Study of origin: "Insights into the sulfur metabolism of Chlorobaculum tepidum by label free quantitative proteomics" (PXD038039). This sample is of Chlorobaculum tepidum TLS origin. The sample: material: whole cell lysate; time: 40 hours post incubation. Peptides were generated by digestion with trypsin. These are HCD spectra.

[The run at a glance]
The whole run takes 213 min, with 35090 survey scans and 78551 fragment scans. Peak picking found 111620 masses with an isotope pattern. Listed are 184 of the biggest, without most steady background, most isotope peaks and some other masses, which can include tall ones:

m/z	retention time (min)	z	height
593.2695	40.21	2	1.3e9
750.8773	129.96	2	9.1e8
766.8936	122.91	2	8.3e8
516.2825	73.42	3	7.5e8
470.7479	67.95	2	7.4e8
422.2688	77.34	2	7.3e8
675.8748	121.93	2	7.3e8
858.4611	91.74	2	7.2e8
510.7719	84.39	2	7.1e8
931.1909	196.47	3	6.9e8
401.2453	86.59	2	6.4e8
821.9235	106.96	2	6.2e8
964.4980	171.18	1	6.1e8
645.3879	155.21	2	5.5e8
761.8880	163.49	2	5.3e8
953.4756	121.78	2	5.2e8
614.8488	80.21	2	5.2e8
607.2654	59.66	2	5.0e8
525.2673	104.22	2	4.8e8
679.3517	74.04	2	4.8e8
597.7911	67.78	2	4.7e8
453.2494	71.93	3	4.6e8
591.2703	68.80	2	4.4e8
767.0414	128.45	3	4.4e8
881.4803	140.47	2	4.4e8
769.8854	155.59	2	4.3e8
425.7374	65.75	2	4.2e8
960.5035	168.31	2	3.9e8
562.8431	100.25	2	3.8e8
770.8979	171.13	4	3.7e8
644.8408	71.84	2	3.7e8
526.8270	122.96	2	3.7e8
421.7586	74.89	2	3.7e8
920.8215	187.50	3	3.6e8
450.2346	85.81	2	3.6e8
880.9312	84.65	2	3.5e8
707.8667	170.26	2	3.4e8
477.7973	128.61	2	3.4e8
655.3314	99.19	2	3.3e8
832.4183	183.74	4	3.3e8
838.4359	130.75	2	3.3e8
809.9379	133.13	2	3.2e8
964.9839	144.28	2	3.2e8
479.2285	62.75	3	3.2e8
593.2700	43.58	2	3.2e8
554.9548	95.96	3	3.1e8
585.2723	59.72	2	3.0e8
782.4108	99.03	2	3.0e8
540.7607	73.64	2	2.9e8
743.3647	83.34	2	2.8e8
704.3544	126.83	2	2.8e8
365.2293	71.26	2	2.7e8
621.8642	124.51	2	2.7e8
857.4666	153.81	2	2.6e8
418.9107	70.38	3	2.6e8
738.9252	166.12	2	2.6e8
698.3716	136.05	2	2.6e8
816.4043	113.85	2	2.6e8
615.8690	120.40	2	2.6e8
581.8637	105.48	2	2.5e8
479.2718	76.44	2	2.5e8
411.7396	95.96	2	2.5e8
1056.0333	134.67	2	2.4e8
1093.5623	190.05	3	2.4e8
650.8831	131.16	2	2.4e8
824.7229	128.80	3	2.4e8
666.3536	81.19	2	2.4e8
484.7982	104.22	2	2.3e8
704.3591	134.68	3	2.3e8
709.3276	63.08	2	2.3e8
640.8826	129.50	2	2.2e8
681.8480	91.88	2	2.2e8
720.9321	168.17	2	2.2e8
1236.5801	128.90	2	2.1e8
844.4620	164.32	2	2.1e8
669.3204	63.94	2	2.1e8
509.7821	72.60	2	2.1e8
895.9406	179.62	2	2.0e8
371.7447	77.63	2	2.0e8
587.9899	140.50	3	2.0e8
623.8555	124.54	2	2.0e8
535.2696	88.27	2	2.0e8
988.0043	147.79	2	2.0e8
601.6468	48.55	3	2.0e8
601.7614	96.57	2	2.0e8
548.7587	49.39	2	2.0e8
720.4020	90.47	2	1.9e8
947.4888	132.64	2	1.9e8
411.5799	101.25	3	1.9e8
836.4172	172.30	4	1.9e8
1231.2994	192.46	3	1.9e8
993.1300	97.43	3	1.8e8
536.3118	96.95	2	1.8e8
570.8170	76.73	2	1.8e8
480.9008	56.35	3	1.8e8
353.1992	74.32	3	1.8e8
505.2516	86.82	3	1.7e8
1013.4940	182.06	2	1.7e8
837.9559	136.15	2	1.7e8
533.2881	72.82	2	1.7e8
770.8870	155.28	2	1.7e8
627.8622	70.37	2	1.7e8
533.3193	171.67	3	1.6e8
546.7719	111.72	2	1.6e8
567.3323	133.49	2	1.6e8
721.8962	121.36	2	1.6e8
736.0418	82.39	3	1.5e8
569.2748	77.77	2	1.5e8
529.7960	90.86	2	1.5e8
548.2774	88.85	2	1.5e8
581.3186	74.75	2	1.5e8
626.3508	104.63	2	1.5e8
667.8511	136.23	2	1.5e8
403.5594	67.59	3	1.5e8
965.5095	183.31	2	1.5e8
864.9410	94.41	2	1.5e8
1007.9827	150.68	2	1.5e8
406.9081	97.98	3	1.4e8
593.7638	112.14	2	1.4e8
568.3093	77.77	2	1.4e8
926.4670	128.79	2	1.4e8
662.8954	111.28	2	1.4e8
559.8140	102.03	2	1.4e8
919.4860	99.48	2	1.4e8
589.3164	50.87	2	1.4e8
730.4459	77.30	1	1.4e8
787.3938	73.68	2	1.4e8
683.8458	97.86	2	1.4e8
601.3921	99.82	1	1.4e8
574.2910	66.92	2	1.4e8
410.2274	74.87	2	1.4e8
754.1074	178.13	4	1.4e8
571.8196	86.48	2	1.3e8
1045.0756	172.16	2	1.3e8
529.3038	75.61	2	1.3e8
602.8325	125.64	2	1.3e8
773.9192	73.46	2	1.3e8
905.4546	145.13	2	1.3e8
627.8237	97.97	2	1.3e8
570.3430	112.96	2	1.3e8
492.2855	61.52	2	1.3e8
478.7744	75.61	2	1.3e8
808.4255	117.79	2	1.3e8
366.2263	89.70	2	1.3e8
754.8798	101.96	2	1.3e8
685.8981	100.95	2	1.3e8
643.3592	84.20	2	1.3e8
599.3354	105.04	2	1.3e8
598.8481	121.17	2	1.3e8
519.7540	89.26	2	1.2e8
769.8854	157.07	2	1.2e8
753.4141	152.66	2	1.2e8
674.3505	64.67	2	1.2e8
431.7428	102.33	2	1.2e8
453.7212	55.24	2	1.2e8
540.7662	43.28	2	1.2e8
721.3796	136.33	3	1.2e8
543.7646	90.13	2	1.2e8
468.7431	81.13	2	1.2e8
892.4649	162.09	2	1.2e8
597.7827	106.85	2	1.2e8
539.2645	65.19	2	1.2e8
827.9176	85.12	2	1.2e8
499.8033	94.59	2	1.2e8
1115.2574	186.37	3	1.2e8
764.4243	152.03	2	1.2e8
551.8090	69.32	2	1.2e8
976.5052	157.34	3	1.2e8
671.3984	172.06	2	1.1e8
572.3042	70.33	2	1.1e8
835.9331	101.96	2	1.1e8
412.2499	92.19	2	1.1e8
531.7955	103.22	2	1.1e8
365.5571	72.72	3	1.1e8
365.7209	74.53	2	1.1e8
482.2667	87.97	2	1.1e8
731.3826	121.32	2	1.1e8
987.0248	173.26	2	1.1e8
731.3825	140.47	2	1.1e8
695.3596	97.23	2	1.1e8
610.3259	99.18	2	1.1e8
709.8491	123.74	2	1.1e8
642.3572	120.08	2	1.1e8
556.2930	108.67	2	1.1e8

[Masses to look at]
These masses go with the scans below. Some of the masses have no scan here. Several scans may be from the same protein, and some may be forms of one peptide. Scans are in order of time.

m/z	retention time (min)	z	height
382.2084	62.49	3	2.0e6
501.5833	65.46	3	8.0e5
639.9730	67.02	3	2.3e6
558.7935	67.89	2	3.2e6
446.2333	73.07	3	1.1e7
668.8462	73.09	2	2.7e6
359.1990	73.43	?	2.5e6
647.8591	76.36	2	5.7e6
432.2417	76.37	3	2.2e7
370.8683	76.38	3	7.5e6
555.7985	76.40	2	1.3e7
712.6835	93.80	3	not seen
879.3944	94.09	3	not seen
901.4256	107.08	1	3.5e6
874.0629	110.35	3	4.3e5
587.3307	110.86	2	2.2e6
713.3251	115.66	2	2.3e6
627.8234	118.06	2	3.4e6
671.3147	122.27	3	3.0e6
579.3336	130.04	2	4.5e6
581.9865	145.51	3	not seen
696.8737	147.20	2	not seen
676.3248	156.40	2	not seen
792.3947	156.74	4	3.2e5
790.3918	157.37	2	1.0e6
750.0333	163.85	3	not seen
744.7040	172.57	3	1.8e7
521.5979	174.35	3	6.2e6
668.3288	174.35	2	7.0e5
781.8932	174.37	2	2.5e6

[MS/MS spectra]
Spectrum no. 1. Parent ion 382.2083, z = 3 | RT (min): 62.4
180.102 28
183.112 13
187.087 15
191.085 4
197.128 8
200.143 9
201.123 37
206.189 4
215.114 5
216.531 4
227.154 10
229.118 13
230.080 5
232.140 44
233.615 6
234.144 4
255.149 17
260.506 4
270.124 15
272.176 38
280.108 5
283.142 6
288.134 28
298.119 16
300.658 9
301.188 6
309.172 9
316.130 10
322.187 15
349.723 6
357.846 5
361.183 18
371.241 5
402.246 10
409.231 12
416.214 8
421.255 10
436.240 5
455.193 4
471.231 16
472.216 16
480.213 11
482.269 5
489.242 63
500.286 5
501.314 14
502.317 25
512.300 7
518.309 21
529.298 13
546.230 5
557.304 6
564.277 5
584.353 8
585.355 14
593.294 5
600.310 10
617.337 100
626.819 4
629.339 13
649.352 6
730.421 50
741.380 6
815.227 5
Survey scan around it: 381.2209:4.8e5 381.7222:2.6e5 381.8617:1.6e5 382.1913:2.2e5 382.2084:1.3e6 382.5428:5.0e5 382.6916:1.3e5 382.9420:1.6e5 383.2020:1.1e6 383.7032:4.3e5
Putative peptide: VEWIKQEGR
Certainty: high, 99%
Fragment assignments: 201.12 a2, 215.11 y2-NH3, 229.12 b2, 232.14 y2, 288.13 int(EW-CO), 298.12 int(EW-H2O), 300.66 y5-NH3^2+, 309.17 y5^2+, 316.13 int(EW), 361.18 y3, 471.23 y4-H2O, 472.22 y4-NH3, 489.24 y4, 557.30 int(EWIK), 600.31 y5-NH3, 617.34 y5, 730.42 y6

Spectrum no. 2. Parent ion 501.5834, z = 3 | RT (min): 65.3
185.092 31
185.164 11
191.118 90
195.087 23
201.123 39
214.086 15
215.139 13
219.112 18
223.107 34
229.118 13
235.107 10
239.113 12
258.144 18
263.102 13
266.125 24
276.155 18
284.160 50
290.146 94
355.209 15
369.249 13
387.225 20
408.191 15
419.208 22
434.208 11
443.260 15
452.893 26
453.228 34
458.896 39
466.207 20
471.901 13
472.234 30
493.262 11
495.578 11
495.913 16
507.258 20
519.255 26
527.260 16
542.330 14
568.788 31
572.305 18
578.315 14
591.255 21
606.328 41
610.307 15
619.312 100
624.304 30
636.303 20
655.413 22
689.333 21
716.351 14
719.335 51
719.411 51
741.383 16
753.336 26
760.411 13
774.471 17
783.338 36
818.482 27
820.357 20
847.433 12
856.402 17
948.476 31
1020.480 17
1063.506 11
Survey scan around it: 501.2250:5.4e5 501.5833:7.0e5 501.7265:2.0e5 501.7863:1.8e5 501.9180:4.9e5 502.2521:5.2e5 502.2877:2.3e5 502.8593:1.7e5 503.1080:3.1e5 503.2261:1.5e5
Putative peptide: AGHTVTVFERDDR
Certainty: fairly high, 90%
Fragment assignments: 266.13 b3, 290.15 y2, 458.90 y11^3+, 495.58 precursor-H2O^3+, 495.91 precursor-H2O^3+ isotope, 519.26 y8^2+, 568.79 y9^2+, 610.31 y10-H2O^2+, 619.31 y10^2+, 716.35 y12^2+, 820.36 y6-NH3, 1020.48 y8-NH3

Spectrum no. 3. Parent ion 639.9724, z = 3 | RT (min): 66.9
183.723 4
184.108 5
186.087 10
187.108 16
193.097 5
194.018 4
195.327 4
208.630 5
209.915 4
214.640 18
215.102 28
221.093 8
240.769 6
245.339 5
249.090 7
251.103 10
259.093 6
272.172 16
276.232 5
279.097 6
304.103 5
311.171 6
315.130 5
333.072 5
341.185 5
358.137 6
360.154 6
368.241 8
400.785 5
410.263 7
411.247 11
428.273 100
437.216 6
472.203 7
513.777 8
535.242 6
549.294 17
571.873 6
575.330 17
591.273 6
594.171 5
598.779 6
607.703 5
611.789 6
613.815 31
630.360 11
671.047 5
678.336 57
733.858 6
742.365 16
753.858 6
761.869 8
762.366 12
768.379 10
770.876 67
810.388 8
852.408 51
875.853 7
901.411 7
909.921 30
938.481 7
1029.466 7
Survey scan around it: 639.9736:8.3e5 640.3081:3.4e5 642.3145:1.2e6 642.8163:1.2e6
Putative peptide: VDYGQEEAAAVQGGDPRR
Certainty: high, 99%
Fragment assignments: 186.09 int(GQ), 187.11 a2, 193.10 int(YG-CO), 214.64 y3^2+, 215.10 b2, 221.09 int(YG), 251.10 int(DY-CO), 259.09 int(EE), 279.10 int(DY), 315.13 int(GQE), 358.14 int(QGGD), 360.15 b3-H2O, 410.26 y3-H2O, 411.25 y3-NH3, 428.27 y3, 513.78 y10^2+, 549.29 y11^2+, 613.82 y12^2+, 678.34 y13^2+, 733.86 y14-NH3^2+, 742.37 y14^2+, 761.87 y15-H2O^2+, 762.37 y15-NH3^2+, 768.38 y7-NH3, 770.88 y15^2+, 852.41 y16^2+, 901.41 y17-NH3^2+, 909.92 y17^2+, 938.48 y9-NH3

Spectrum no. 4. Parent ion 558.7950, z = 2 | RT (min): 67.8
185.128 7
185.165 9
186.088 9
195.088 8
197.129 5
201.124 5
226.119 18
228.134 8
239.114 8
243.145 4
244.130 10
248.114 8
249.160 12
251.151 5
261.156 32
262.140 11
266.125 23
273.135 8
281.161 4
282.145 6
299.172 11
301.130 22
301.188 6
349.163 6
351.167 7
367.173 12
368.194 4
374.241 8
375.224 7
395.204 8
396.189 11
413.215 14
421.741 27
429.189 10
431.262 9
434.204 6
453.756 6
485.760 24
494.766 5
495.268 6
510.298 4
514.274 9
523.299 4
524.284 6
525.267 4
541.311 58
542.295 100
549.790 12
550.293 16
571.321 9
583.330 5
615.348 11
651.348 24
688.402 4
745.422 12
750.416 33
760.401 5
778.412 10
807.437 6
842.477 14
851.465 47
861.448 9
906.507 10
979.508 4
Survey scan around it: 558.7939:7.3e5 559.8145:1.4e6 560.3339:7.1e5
Putative peptide: AGHTVTVFER
Certainty: high, 99%
Fragment assignments: 248.11 b3-H2O, 266.13 b3, 349.16 b4-H2O, 367.17 b4, 395.20 int(GHTV), 434.20 y3-NH3, 485.76 y8-H2O^2+, 494.77 y8^2+, 495.27 y8^2+ isotope, 514.27 y9-H2O^2+, 549.79 precursor-H2O^2+, 550.29 precursor-H2O^2+ isotope, 651.35 y5, 750.42 y6, 851.47 y7

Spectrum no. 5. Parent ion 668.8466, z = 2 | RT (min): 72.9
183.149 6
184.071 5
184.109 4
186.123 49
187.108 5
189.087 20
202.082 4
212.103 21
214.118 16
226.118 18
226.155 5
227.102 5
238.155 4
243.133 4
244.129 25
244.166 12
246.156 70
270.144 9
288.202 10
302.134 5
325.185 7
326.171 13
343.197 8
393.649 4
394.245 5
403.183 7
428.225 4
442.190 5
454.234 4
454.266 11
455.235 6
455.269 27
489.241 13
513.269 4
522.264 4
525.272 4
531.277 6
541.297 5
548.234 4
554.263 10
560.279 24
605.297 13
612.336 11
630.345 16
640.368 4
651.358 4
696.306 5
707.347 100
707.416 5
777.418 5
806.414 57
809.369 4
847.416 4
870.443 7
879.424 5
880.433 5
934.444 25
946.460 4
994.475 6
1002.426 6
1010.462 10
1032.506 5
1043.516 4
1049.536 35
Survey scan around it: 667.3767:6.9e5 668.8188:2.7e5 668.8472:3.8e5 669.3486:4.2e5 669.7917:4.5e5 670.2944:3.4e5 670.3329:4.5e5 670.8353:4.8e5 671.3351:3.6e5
Putative peptide: TSVDKVFAAGDAR
Certainty: high, 99%
Fragment assignments: 187.11 int(SV), 189.09 b2, 244.13 int(DK), 246.16 y2, 270.14 b3-H2O, 302.13 int(SVD), 343.20 int(VDK), 403.18 b4, 489.24 y5, 513.27 b5-H2O, 525.27 y10^2+, 531.28 b5, 560.28 y6, 612.34 b6-H2O, 630.35 b6, 707.35 y7, 777.42 b7, 806.41 y8, 1032.51 y10-NH3, 1049.54 y10

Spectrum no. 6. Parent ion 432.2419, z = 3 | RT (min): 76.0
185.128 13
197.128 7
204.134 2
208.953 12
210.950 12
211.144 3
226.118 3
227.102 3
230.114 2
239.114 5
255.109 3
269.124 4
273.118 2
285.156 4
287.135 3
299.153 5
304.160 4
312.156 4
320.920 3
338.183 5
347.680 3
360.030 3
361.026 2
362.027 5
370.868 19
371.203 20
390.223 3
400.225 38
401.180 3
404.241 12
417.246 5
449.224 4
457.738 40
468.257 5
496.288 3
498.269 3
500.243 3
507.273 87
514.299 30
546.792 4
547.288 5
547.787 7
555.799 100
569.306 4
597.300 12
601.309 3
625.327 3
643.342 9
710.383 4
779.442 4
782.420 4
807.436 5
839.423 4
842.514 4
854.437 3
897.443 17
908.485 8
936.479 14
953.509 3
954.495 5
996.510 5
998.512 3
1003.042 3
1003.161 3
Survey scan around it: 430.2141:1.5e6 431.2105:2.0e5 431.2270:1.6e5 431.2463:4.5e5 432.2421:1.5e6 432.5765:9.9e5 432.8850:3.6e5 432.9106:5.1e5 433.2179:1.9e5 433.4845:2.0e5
Putative peptide: ALPVDREPLER
Certainty: high, 99%
Fragment assignments: 185.13 b2, 197.13 int(PV), 211.14 int(LP), 227.10 int(EP), 287.14 y2-NH3, 304.16 y2, 312.16 int(PVD), 370.87 y9^3+, 371.20 int(VDR), 400.23 y6^2+, 401.18 int(DRE), 417.25 y3, 449.22 y7-NH3^2+, 457.74 y7^2+, 468.26 int(PVDR), 496.29 b9^2+, 498.27 y8-H2O^2+, 500.24 int(VDRE), 507.27 y8^2+, 514.30 y4, 546.79 y9-H2O^2+, 547.29 y9-NH3^2+, 547.79 y9-NH3^2+ isotope, 555.80 y9^2+, 597.30 int(PVDRE), 625.33 y5-H2O, 643.34 y5, 782.42 y6-NH3, 897.44 y7-NH3, 996.51 y8-NH3

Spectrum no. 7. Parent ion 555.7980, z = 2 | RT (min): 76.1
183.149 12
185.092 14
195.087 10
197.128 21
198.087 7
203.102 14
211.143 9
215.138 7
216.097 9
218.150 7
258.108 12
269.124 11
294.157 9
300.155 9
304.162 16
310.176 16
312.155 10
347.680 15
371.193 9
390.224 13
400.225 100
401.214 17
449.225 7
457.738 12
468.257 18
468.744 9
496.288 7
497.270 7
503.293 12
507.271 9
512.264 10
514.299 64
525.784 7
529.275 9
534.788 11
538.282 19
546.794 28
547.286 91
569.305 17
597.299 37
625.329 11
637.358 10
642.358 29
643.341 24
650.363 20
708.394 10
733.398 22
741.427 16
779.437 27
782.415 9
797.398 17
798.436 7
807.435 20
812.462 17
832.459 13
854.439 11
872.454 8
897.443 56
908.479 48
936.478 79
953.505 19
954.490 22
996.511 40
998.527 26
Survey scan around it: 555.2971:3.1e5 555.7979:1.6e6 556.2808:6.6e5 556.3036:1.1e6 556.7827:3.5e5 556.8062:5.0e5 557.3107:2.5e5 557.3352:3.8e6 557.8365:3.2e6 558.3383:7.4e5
Against scan 6, the neutral mass is about 184.12 Da lighter. The two peak together, so the shorter may have broken off the longer in the ion source. The peaks in common include that scan's y2, y4, y5, y6^2+, y7^2+ and y8^2+.
Putative peptide: PVDREPLER
Certainty: high, 99%
Fragment assignments: 183.15 int(PL-CO), 197.13 b2, 211.14 int(PL), 304.16 y2, 312.16 b3, 347.68 b6^2+, 400.23 y6^2+, 449.23 y7-NH3^2+, 457.74 y7^2+, 468.26 b4, 468.74 b8^2+, 496.29 y4-H2O, 497.27 y4-NH3, 507.27 y8^2+, 514.30 y4, 546.79 precursor-H2O^2+, 547.29 precursor-NH3^2+, 569.31 a5, 597.30 b5, 625.33 y5-H2O, 643.34 y5, 779.44 a7, 782.42 y6-NH3, 807.44 b7, 897.44 y7-NH3, 908.48 a8, 936.48 b8, 996.51 y8-NH3

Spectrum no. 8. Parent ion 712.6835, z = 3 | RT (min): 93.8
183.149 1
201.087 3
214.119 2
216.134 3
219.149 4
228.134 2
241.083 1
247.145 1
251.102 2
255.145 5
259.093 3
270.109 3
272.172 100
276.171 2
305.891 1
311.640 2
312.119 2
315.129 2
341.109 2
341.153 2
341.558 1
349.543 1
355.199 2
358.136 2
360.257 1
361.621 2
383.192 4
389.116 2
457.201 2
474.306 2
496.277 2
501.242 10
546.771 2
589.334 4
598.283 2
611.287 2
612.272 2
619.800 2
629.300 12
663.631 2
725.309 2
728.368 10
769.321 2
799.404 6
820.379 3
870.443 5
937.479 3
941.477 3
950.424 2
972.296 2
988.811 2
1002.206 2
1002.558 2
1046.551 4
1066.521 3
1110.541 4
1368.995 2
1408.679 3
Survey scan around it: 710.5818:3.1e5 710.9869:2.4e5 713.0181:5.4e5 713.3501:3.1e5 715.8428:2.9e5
Putative peptide: VFKVDYGQEEAAAVQGGDPR
Certainty: high, 99%
Fragment assignments: 201.09 int(EA), 214.12 int(AAA), 219.15 a2, 228.13 int(VQ), 241.08 int(EE-H2O), 247.15 b2, 255.15 y2-NH3, 259.09 int(EE), 270.11 int(GDP), 272.17 y2, 276.17 int(FK), 315.13 int(GQE), 358.14 int(QGGD), 474.31 b4, 501.24 y5, 589.33 b5, 598.28 b10^2+, 611.29 y6-H2O, 612.27 y6-NH3, 629.30 y6, 728.37 y7, 799.40 y8, 870.44 y9, 937.48 b8, 941.48 y10, 1066.52 b9, 1408.68 b13

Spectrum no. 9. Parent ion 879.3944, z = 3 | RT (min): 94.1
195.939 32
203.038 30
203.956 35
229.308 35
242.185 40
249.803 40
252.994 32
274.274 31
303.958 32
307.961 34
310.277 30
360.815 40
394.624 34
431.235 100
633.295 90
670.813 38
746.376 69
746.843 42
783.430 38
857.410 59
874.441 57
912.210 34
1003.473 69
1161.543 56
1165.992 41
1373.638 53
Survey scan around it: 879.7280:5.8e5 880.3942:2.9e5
Putative peptide: IKDWNEFHEEM(+15.99)SAEQLSDQGAR
Certainty: fairly high, 90%
Fragment assignments: 242.19 b2, 431.24 y4, 633.30 y6, 746.38 y7, 857.41 y8-NH3, 874.44 y8, 1003.47 y9, 1161.54 y11

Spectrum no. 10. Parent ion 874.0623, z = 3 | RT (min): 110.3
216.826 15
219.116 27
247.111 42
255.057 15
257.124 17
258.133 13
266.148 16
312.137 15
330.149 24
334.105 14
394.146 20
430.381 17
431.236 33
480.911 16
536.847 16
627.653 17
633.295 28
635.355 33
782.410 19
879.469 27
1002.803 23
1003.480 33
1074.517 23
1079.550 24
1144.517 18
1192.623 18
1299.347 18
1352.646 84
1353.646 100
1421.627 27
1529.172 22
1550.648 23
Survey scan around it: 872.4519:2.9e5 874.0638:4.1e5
Relative to scan 9, this peptide measures about 16.00 Da lighter. Recurring here: that scan's y4, y6 and y9.
Putative peptide: IKDWNEFHEEMSAEQLSDQGAR
Certainty: fairly high, 90%
Fragment assignments: 257.12 int(QGA), 431.24 y4, 633.30 y6, 1003.48 y9, 1074.52 y10, 1144.52 y11-NH3, 1421.63 y13

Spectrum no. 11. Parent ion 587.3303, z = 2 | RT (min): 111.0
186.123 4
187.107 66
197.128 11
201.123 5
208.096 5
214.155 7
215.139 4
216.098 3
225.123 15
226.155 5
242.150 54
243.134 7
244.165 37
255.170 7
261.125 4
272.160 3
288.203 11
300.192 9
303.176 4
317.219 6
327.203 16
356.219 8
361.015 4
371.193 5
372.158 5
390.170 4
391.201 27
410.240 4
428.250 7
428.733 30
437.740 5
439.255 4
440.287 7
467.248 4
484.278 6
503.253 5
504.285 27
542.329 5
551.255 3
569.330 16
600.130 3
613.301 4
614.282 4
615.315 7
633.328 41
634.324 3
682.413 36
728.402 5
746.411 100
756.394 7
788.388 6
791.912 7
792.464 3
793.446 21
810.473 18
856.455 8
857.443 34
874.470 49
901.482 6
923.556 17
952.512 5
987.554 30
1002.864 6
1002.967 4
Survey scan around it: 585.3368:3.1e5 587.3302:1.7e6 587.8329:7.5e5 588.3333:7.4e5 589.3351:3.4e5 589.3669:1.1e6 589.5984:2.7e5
Putative peptide: SVIQLEIM(+15.99)PK
Certainty: high, 99%
Fragment assignments: 187.11 b2, 214.16 int(IQ-CO), 215.14 int(LE-CO), 225.12 int(LE-H2O), 226.16 y2-H2O, 242.15 int(IQ), 243.13 int(LE), 244.17 y2, 261.13 int(IM(+15.99)), 300.19 b3, 327.20 y3-CH4SO, 356.22 int(LEI), 371.19 int(QLE), 372.16 int(EIM(+15.99)-H2O), 390.17 int(EIM(+15.99)), 391.20 y3, 410.24 b4-H2O, 428.25 b4, 428.73 y7-H2O^2+, 437.74 y7^2+, 440.29 y4-CH4SO, 484.28 int(IQLE), 503.25 int(LEIM(+15.99)), 504.29 y4, 569.33 y5-CH4SO, 615.32 y5-H2O, 633.33 y5, 682.41 y6-CH4SO, 728.40 y6-H2O, 746.41 y6, 810.47 y7-CH4SO, 856.46 y7-H2O, 857.44 y7-NH3, 874.47 y7, 923.56 y8-CH4SO, 987.55 y8

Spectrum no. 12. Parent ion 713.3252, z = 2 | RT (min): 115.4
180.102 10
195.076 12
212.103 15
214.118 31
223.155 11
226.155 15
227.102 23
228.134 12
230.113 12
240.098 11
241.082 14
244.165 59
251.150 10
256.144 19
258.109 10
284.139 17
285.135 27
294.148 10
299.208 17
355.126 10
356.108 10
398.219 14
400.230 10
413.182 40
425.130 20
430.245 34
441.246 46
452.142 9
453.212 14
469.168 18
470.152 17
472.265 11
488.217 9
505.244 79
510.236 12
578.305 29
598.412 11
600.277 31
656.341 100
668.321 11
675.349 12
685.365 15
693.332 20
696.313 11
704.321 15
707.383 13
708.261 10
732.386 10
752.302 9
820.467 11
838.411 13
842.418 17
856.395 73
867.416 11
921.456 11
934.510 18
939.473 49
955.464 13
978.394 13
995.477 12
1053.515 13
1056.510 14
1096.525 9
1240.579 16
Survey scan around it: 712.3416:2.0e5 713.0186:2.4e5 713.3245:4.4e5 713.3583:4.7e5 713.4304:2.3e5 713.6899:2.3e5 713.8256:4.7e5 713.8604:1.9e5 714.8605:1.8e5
Putative peptide: QEDNPWPEWPK
Certainty: high, 99%
Fragment assignments: 226.16 y2-H2O, 230.11 a2, 240.10 b2-H2O, 241.08 b2-NH3, 244.17 y2, 258.11 b2, 355.13 b3-H2O, 356.11 b3-NH3, 413.18 int(WPE), 430.25 y3, 469.17 b4-H2O, 470.15 b4-NH3, 510.24 int(PWPE), 656.34 y5, 696.31 int(PWPEW), 704.32 precursor-H2O^2+, 752.30 b6-H2O, 842.42 y6, 921.46 y7-H2O, 939.47 y7, 978.39 b8-H2O, 1053.52 y8
Probably co-isolated: VGGLLM(+15.99)YGIPNM(+15.99)K [z=2] - 214.12 b3, 294.15 y2, 505.24 y4, 675.35 y6, 838.41 y7

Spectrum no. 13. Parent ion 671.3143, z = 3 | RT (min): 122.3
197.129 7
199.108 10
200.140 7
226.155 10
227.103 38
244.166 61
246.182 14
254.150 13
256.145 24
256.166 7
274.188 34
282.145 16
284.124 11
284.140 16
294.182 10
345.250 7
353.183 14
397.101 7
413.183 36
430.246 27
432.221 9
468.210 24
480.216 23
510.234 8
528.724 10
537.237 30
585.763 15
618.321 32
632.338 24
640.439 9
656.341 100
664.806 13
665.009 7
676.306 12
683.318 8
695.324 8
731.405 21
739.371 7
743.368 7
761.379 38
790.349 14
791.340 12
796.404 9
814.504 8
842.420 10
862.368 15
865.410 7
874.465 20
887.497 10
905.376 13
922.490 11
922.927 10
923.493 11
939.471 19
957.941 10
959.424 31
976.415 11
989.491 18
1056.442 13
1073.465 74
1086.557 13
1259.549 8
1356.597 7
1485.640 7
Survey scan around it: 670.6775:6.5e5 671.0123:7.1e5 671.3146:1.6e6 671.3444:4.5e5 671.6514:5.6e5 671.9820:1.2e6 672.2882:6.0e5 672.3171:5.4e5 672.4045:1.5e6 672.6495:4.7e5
Relative to scan 12, this peptide measures about 586.29 Da heavier. Shared peaks include that scan's y2, y3, y5, y6 and y7.
Putative peptide: PADFRQEDNPWPEWPK
Certainty: high, 99%
Fragment assignments: 199.11 int(PE-CO), 226.16 y2-H2O, 227.10 int(PE), 244.17 y2, 256.15 int(PW-CO), 284.12 b3, 284.14 int(PW), 413.18 b4-H2O, 430.25 y3, 480.22 b8^2+, 510.23 int(PWPE), 528.72 b9-NH3^2+, 537.24 b9^2+, 585.76 b10^2+, 656.34 y5, 842.42 y6, 939.47 y7, 957.94 y15^2+, 959.42 b8, 1056.44 b9-NH3, 1073.47 b9, 1356.60 b11

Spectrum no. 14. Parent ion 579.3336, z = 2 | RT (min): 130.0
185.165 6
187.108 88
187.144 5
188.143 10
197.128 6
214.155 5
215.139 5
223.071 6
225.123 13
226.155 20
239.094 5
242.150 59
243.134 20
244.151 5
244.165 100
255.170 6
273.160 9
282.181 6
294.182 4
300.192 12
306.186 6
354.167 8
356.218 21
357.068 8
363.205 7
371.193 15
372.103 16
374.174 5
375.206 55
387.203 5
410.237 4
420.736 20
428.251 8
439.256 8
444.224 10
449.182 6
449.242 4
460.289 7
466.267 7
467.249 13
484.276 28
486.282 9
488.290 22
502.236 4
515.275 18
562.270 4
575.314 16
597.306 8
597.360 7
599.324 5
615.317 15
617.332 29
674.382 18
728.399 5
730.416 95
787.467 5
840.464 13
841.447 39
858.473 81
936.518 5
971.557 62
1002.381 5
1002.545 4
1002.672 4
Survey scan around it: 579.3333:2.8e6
Compared with scan 11, the neutral mass is about 15.99 Da lighter. Recurring here: that scan's b2, b3, b4 and y2. Moved by the same mass: scan 11's y3 to 375.21, y4 to 488.29, y5 to 617.33, y6 to 730.42, y7 to 858.47.
Putative peptide: SVIQLEIMPK
Certainty: high, 99%
Fragment assignments: 187.11 b2, 214.16 int(IQ-CO), 215.14 int(LE-CO), 225.12 int(LE-H2O), 226.16 y2-H2O, 242.15 int(IQ), 243.13 int(LE), 244.17 y2, 282.18 b3-H2O, 300.19 b3, 356.22 int(LEI), 371.19 int(QLE), 374.17 int(EIM), 375.21 y3, 410.24 b4-H2O, 420.74 y7-H2O^2+, 428.25 b4, 484.28 int(IQLE), 486.28 y8^2+, 488.29 y4, 599.32 y5-H2O, 617.33 y5, 730.42 y6, 840.46 y7-H2O, 841.45 y7-NH3, 858.47 y7, 971.56 y8

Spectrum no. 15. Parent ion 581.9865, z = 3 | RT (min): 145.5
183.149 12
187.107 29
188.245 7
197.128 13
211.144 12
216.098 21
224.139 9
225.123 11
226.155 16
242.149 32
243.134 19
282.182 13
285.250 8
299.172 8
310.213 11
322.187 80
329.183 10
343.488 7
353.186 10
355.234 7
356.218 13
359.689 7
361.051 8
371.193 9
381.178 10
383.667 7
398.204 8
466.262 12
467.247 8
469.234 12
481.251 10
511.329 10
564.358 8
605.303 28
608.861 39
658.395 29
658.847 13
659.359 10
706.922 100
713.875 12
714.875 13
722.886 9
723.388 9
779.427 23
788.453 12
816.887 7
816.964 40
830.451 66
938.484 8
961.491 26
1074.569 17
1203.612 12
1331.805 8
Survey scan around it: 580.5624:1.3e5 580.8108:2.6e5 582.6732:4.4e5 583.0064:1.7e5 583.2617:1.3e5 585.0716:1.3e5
Against scan 14, this peptide measures about 586.29 Da heavier. Recurring here: scan 14's b2. Moved by the same mass, divided by the ion's charge: scan 14's y2 to 830.45 (y7 here), y3 to 961.49 (y8 here), y4 to 1074.57 (y9 here), y5 to 1203.61 (y10 here), y8^2+ to 779.43 (y13^2+ here).
Putative peptide: SVIQLEIMPKPADFR
Certainty: high, 99%
Fragment assignments: 187.11 b2, 282.18 b3-H2O, 322.19 y2, 355.23 int(IQL), 356.22 int(LEI), 371.19 int(QLE), 481.25 y8^2+, 605.30 y5, 658.85 y11^2+, 713.88 y12-H2O^2+, 722.89 y12^2+, 723.39 y12^2+ isotope, 779.43 y13^2+, 830.45 y7, 961.49 y8, 1074.57 y9, 1203.61 y10

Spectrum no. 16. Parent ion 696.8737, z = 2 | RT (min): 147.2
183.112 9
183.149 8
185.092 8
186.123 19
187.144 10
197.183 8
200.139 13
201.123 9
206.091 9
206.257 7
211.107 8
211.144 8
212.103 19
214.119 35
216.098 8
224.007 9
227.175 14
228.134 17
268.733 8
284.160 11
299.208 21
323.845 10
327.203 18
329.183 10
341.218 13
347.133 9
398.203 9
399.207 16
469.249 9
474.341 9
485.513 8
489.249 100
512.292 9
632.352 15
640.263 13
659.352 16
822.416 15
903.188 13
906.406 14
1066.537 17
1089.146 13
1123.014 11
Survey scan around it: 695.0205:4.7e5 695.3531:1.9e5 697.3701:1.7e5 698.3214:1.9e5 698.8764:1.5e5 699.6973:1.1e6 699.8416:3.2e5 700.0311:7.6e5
Putative peptide: VGGLLMYGIPNMK
Certainty: fairly high, 90%
Fragment assignments: 186.12 a3, 214.12 b3, 228.13 int(GGL), 299.21 a4, 327.20 b4, 341.22 int(GGLL), 489.25 y4, 659.35 y6, 822.42 y7, 1066.54 y9

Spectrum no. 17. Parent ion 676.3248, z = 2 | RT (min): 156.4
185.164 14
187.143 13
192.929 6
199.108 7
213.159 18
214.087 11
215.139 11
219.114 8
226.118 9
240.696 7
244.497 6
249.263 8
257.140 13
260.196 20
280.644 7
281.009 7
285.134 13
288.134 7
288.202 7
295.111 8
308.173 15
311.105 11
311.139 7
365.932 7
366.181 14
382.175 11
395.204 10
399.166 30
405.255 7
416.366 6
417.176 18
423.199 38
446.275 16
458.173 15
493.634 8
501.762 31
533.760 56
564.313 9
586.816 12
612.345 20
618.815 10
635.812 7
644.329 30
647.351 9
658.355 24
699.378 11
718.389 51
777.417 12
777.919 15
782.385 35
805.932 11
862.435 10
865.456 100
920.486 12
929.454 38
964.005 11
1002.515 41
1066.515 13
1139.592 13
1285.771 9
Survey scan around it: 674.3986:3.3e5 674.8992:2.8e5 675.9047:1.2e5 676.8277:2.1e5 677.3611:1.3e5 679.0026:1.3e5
Putative peptide: DGIHFAM(+15.99)EFLR
Certainty: high, 99%
Fragment assignments: 288.20 y2, 308.17 int(GIH), 395.20 a4, 423.20 b4, 501.76 y8-CH4SO^2+, 533.76 y8^2+, 564.31 y4, 586.82 y10-CH4SO^2+, 618.82 y10^2+, 644.33 precursor-CH4SO^2+, 647.35 y5-CH4SO, 718.39 y6-CH4SO, 782.39 y6, 865.46 y7-CH4SO, 929.45 y7, 1002.52 y8-CH4SO, 1066.52 y8

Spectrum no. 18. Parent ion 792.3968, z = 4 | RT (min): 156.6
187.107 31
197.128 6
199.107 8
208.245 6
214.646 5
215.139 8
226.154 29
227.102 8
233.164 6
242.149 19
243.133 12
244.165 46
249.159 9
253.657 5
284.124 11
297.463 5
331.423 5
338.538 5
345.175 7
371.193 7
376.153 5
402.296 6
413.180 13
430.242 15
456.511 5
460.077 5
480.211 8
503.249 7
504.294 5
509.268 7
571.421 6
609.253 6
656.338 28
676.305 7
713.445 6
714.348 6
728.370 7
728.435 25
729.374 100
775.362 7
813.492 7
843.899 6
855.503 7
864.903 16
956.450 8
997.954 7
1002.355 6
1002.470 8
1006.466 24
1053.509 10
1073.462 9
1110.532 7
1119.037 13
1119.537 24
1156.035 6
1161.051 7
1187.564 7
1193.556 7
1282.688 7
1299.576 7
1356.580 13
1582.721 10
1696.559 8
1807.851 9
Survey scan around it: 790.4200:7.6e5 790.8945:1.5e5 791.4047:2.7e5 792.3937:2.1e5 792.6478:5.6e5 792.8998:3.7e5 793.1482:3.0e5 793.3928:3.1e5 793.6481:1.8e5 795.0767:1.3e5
Compared with scan 13, this peptide measures about 1154.64 Da heavier. The peaks in common include that scan's y2, y3 and y5.
Putative peptide: SVIQLEIM(+15.99)PKPADFRQEDNPWPEWPK
Certainty: fairly high, 90%
Fragment assignments: 187.11 b2, 226.15 y2-H2O, 244.17 y2, 284.12 int(PAD), 371.19 int(QLE), 413.18 int(WPE), 430.24 y3, 503.25 int(LEIM(+15.99)), 509.27 int(PKPAD), 656.34 y5, 864.90 y13^2+, 997.95 y16-NH3^2+, 1006.47 y16^2+, 1053.51 y8, 1110.53 y18-NH3^2+, 1119.04 y18^2+, 1119.54 y18^2+ isotope

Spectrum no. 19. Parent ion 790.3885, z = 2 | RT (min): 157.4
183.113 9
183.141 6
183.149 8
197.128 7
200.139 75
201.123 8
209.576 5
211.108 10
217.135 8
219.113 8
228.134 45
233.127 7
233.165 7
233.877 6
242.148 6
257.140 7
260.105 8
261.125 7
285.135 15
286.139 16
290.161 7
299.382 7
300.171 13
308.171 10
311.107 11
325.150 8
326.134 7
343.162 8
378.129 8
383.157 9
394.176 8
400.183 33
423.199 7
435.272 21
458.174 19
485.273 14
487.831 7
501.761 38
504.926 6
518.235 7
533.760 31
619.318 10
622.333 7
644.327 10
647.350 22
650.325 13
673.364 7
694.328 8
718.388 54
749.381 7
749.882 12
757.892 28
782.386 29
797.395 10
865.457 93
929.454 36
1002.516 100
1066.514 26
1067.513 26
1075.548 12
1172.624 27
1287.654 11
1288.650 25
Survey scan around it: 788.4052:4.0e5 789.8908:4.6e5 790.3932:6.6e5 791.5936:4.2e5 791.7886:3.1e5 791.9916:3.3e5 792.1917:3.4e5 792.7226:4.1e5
Putative peptide: NLDGIHFAM(+15.99)EFLR isolated at M+1
Certainty: high, 99%
Fragment assignments: 200.14 a2, 211.11 b2-NH3, 228.13 b2, 286.14 int(LDG), 308.17 int(GIH), 325.15 b3-H2O, 326.13 b3-NH3, 343.16 b3, 383.16 b4-NH3, 400.18 b4, 423.20 int(DGIH), 435.27 y3, 501.76 y8-CH4SO^2+, 533.76 y8^2+, 622.33 a6, 647.35 y5-CH4SO, 650.33 b6, 694.33 y5-NH3, 718.39 y6-CH4SO, 757.89 precursor-CH4SO^2+, 782.39 y6, 797.40 b7, 865.46 y7-CH4SO, 929.45 y7, 1002.52 y8-CH4SO, 1066.51 y8, 1067.51 y8 isotope, 1172.62 y10-CH4SO, 1287.65 y11-CH4SO, 1288.65 y11-CH4SO isotope

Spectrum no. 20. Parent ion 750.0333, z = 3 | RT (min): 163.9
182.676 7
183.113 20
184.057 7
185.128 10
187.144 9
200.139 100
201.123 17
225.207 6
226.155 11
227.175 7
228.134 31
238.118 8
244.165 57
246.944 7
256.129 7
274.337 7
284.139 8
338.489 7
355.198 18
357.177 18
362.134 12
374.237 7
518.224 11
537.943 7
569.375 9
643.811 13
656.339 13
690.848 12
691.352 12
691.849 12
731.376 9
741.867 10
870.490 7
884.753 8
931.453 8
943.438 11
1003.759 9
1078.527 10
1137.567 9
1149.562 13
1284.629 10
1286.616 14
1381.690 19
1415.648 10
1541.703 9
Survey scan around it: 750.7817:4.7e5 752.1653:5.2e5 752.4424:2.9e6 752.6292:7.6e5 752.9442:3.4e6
Putative peptide: NIEYSIIEHAFAEGW(+15.99)VEPK
Certainty: medium, 70%
Fragment assignments: 183.11 int(SI-H2O), 200.14 a2, 201.12 int(SI), 226.16 y2-H2O, 227.18 int(II), 228.13 b2, 244.17 y2, 355.20 y3-H2O, 357.18 b3, 643.81 y11^2+, 656.34 y5-H2O, 731.38 y6, 931.45 y8, 1078.53 y9, 1149.56 y10, 1286.62 y11, 1415.65 y12

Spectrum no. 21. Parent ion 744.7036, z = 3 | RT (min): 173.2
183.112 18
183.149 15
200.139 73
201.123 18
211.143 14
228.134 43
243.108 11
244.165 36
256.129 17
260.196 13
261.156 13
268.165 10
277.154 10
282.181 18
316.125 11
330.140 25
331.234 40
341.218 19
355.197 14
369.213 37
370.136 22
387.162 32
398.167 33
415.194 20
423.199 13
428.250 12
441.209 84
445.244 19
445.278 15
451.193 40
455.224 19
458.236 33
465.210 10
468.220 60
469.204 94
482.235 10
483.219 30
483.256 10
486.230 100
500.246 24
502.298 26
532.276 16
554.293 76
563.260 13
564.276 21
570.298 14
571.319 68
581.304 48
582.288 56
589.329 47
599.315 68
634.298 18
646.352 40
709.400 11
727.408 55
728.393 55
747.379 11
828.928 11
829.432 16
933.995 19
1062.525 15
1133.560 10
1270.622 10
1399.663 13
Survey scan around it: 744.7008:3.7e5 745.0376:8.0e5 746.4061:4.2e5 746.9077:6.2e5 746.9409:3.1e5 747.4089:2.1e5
Putative peptide: NIEYSIIEHAFAEGWVEPK
Certainty: fairly high, 90%
Fragment assignments: 200.14 a2, 228.13 b2, 244.17 y2, 355.20 y3-H2O, 458.24 y8^2+, 1062.53 y9, 1133.56 y10, 1270.62 y11, 1399.66 y12

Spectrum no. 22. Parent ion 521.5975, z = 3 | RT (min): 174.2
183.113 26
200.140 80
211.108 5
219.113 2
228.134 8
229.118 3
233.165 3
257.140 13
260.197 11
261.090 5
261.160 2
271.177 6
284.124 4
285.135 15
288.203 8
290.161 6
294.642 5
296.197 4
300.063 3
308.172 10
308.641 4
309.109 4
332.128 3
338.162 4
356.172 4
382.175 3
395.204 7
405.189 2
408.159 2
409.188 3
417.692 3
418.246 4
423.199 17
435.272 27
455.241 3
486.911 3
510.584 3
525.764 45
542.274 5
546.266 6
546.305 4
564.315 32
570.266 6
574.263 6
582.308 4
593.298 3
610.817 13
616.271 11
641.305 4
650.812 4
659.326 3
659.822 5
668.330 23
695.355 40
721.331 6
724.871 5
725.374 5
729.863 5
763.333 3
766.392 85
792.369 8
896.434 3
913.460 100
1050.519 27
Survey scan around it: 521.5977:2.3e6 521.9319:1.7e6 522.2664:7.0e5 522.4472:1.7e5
Putative peptide: NLDGIHFAMEFLR
Certainty: high, 99%
Fragment assignments: 200.14 a2, 211.11 b2-NH3, 219.11 int(FA), 228.13 b2, 229.12 int(LD), 233.17 int(FL-CO), 257.14 int(HF-CO), 261.09 int(ME), 261.16 int(FL), 271.18 y2-NH3, 285.14 int(HF), 288.20 y2, 308.17 int(GIH), 332.13 int(AME), 356.17 int(HFA), 382.18 b4-H2O, 408.16 int(MEF), 418.25 y3-NH3, 423.20 int(DGIH), 435.27 y3, 455.24 int(GIHF), 525.76 y8^2+, 546.31 y4-H2O, 564.32 y4, 582.31 y9^2+, 610.82 y10^2+, 659.33 y11-H2O^2+, 659.82 y11-NH3^2+, 668.33 y11^2+, 695.36 y5, 724.87 y12^2+, 725.37 y12^2+ isotope, 766.39 y6, 896.43 y7-NH3, 913.46 y7, 1050.52 y8

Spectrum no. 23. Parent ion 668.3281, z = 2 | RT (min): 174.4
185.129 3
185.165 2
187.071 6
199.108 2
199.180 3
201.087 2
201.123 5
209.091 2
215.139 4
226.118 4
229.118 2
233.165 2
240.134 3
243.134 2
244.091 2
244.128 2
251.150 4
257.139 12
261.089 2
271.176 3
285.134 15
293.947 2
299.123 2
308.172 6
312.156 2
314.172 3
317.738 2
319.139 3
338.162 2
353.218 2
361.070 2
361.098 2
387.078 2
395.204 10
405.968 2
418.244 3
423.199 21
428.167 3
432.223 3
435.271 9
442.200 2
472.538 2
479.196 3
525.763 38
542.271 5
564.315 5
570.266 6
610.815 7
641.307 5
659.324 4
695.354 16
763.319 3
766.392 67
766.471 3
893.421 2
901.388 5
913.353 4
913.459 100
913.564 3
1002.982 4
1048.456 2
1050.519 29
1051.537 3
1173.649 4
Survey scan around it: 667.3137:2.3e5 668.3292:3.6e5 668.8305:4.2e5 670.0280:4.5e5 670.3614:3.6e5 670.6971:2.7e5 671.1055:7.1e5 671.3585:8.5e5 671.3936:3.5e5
Against scan 17, this peptide measures about 15.99 Da lighter. The peaks in common include scan 17's b4 and y4. Shifted by that mass, divided by the ion's charge: scan 17's y6 to 766.39, y7 to 913.46, y8 to 1050.52, y8^2+ to 525.76, y10^2+ to 610.82.
Putative peptide: DGIHFAMEFLR
Certainty: high, 99%
Fragment assignments: 251.15 int(IH), 257.14 int(HF-CO), 261.09 int(ME), 271.18 y2-NH3, 285.13 int(HF), 308.17 int(GIH), 395.20 a4, 418.24 y3-NH3, 423.20 b4, 435.27 y3, 479.20 int(FAME), 525.76 y8^2+, 542.27 a5, 564.32 y4, 570.27 b5, 610.82 y10^2+, 641.31 b6, 659.32 precursor-H2O^2+, 695.35 y5, 766.39 y6, 901.39 b8, 913.46 y7, 1048.46 b9, 1050.52 y8

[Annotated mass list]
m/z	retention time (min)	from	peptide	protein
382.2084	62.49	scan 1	VEWIKQEGR	gltD-2
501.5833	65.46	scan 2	AGHTVTVFERDDR	gltD-2
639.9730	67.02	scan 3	VDYGQEEAAAVQGGDPRR	gltD-2
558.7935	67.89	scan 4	AGHTVTVFER	gltD-2
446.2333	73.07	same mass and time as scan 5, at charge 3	TSVDKVFAAGDAR	gltD-2
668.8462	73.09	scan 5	TSVDKVFAAGDAR	gltD-2
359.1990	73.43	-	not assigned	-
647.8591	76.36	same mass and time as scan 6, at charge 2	ALPVDREPLER	gltD-2
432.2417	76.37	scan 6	ALPVDREPLER	gltD-2
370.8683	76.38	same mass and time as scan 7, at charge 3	PVDREPLER	gltD-2
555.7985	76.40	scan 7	PVDREPLER	gltD-2
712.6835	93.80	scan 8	VFKVDYGQEEAAAVQGGDPR	gltD-2
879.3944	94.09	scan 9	IKDWNEFHEEM(+15.99)SAEQLSDQGAR	gltD-2
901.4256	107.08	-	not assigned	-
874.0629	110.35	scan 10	IKDWNEFHEEMSAEQLSDQGAR	gltD-2
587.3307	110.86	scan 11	SVIQLEIM(+15.99)PK	gltD-2
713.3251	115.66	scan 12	QEDNPWPEWPK	gltD-2
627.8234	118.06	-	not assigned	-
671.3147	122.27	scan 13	PADFRQEDNPWPEWPK	gltD-2
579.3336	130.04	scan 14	SVIQLEIMPK	gltD-2
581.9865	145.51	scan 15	SVIQLEIMPKPADFR	gltD-2
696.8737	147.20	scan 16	VGGLLMYGIPNMK	gltD-2
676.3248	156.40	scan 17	DGIHFAM(+15.99)EFLR	gltD-2
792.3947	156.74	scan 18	SVIQLEIM(+15.99)PKPADFRQEDNPWPEWPK	gltD-2
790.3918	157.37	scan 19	NLDGIHFAM(+15.99)EFLR isolated at M+1	gltD-2
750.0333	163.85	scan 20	NIEYSIIEHAFAEGW(+15.99)VEPK (uncertain)	gltD-2, if the peptide is right
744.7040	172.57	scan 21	NIEYSIIEHAFAEGWVEPK	gltD-2
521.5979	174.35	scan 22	NLDGIHFAMEFLR	gltD-2
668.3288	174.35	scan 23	DGIHFAMEFLR	gltD-2
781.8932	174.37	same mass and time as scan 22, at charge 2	NLDGIHFAMEFLR	gltD-2

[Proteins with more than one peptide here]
- Scans 1, 2, 3, 4, 5, 6, 7, 8, 9, 10, 11, 12, 13, 14, 15, 16, 17, 18, 19, 21, 22 and 23: 18 peptides of Glutamate synthase, small subunit (gltD-2, Q8KFC5). These scans cover residues 13-45, 127-145, 174-199, 260-272, 316-362, 385-393 and 447-459 of its 490 residues. Scan 20 may belong here too.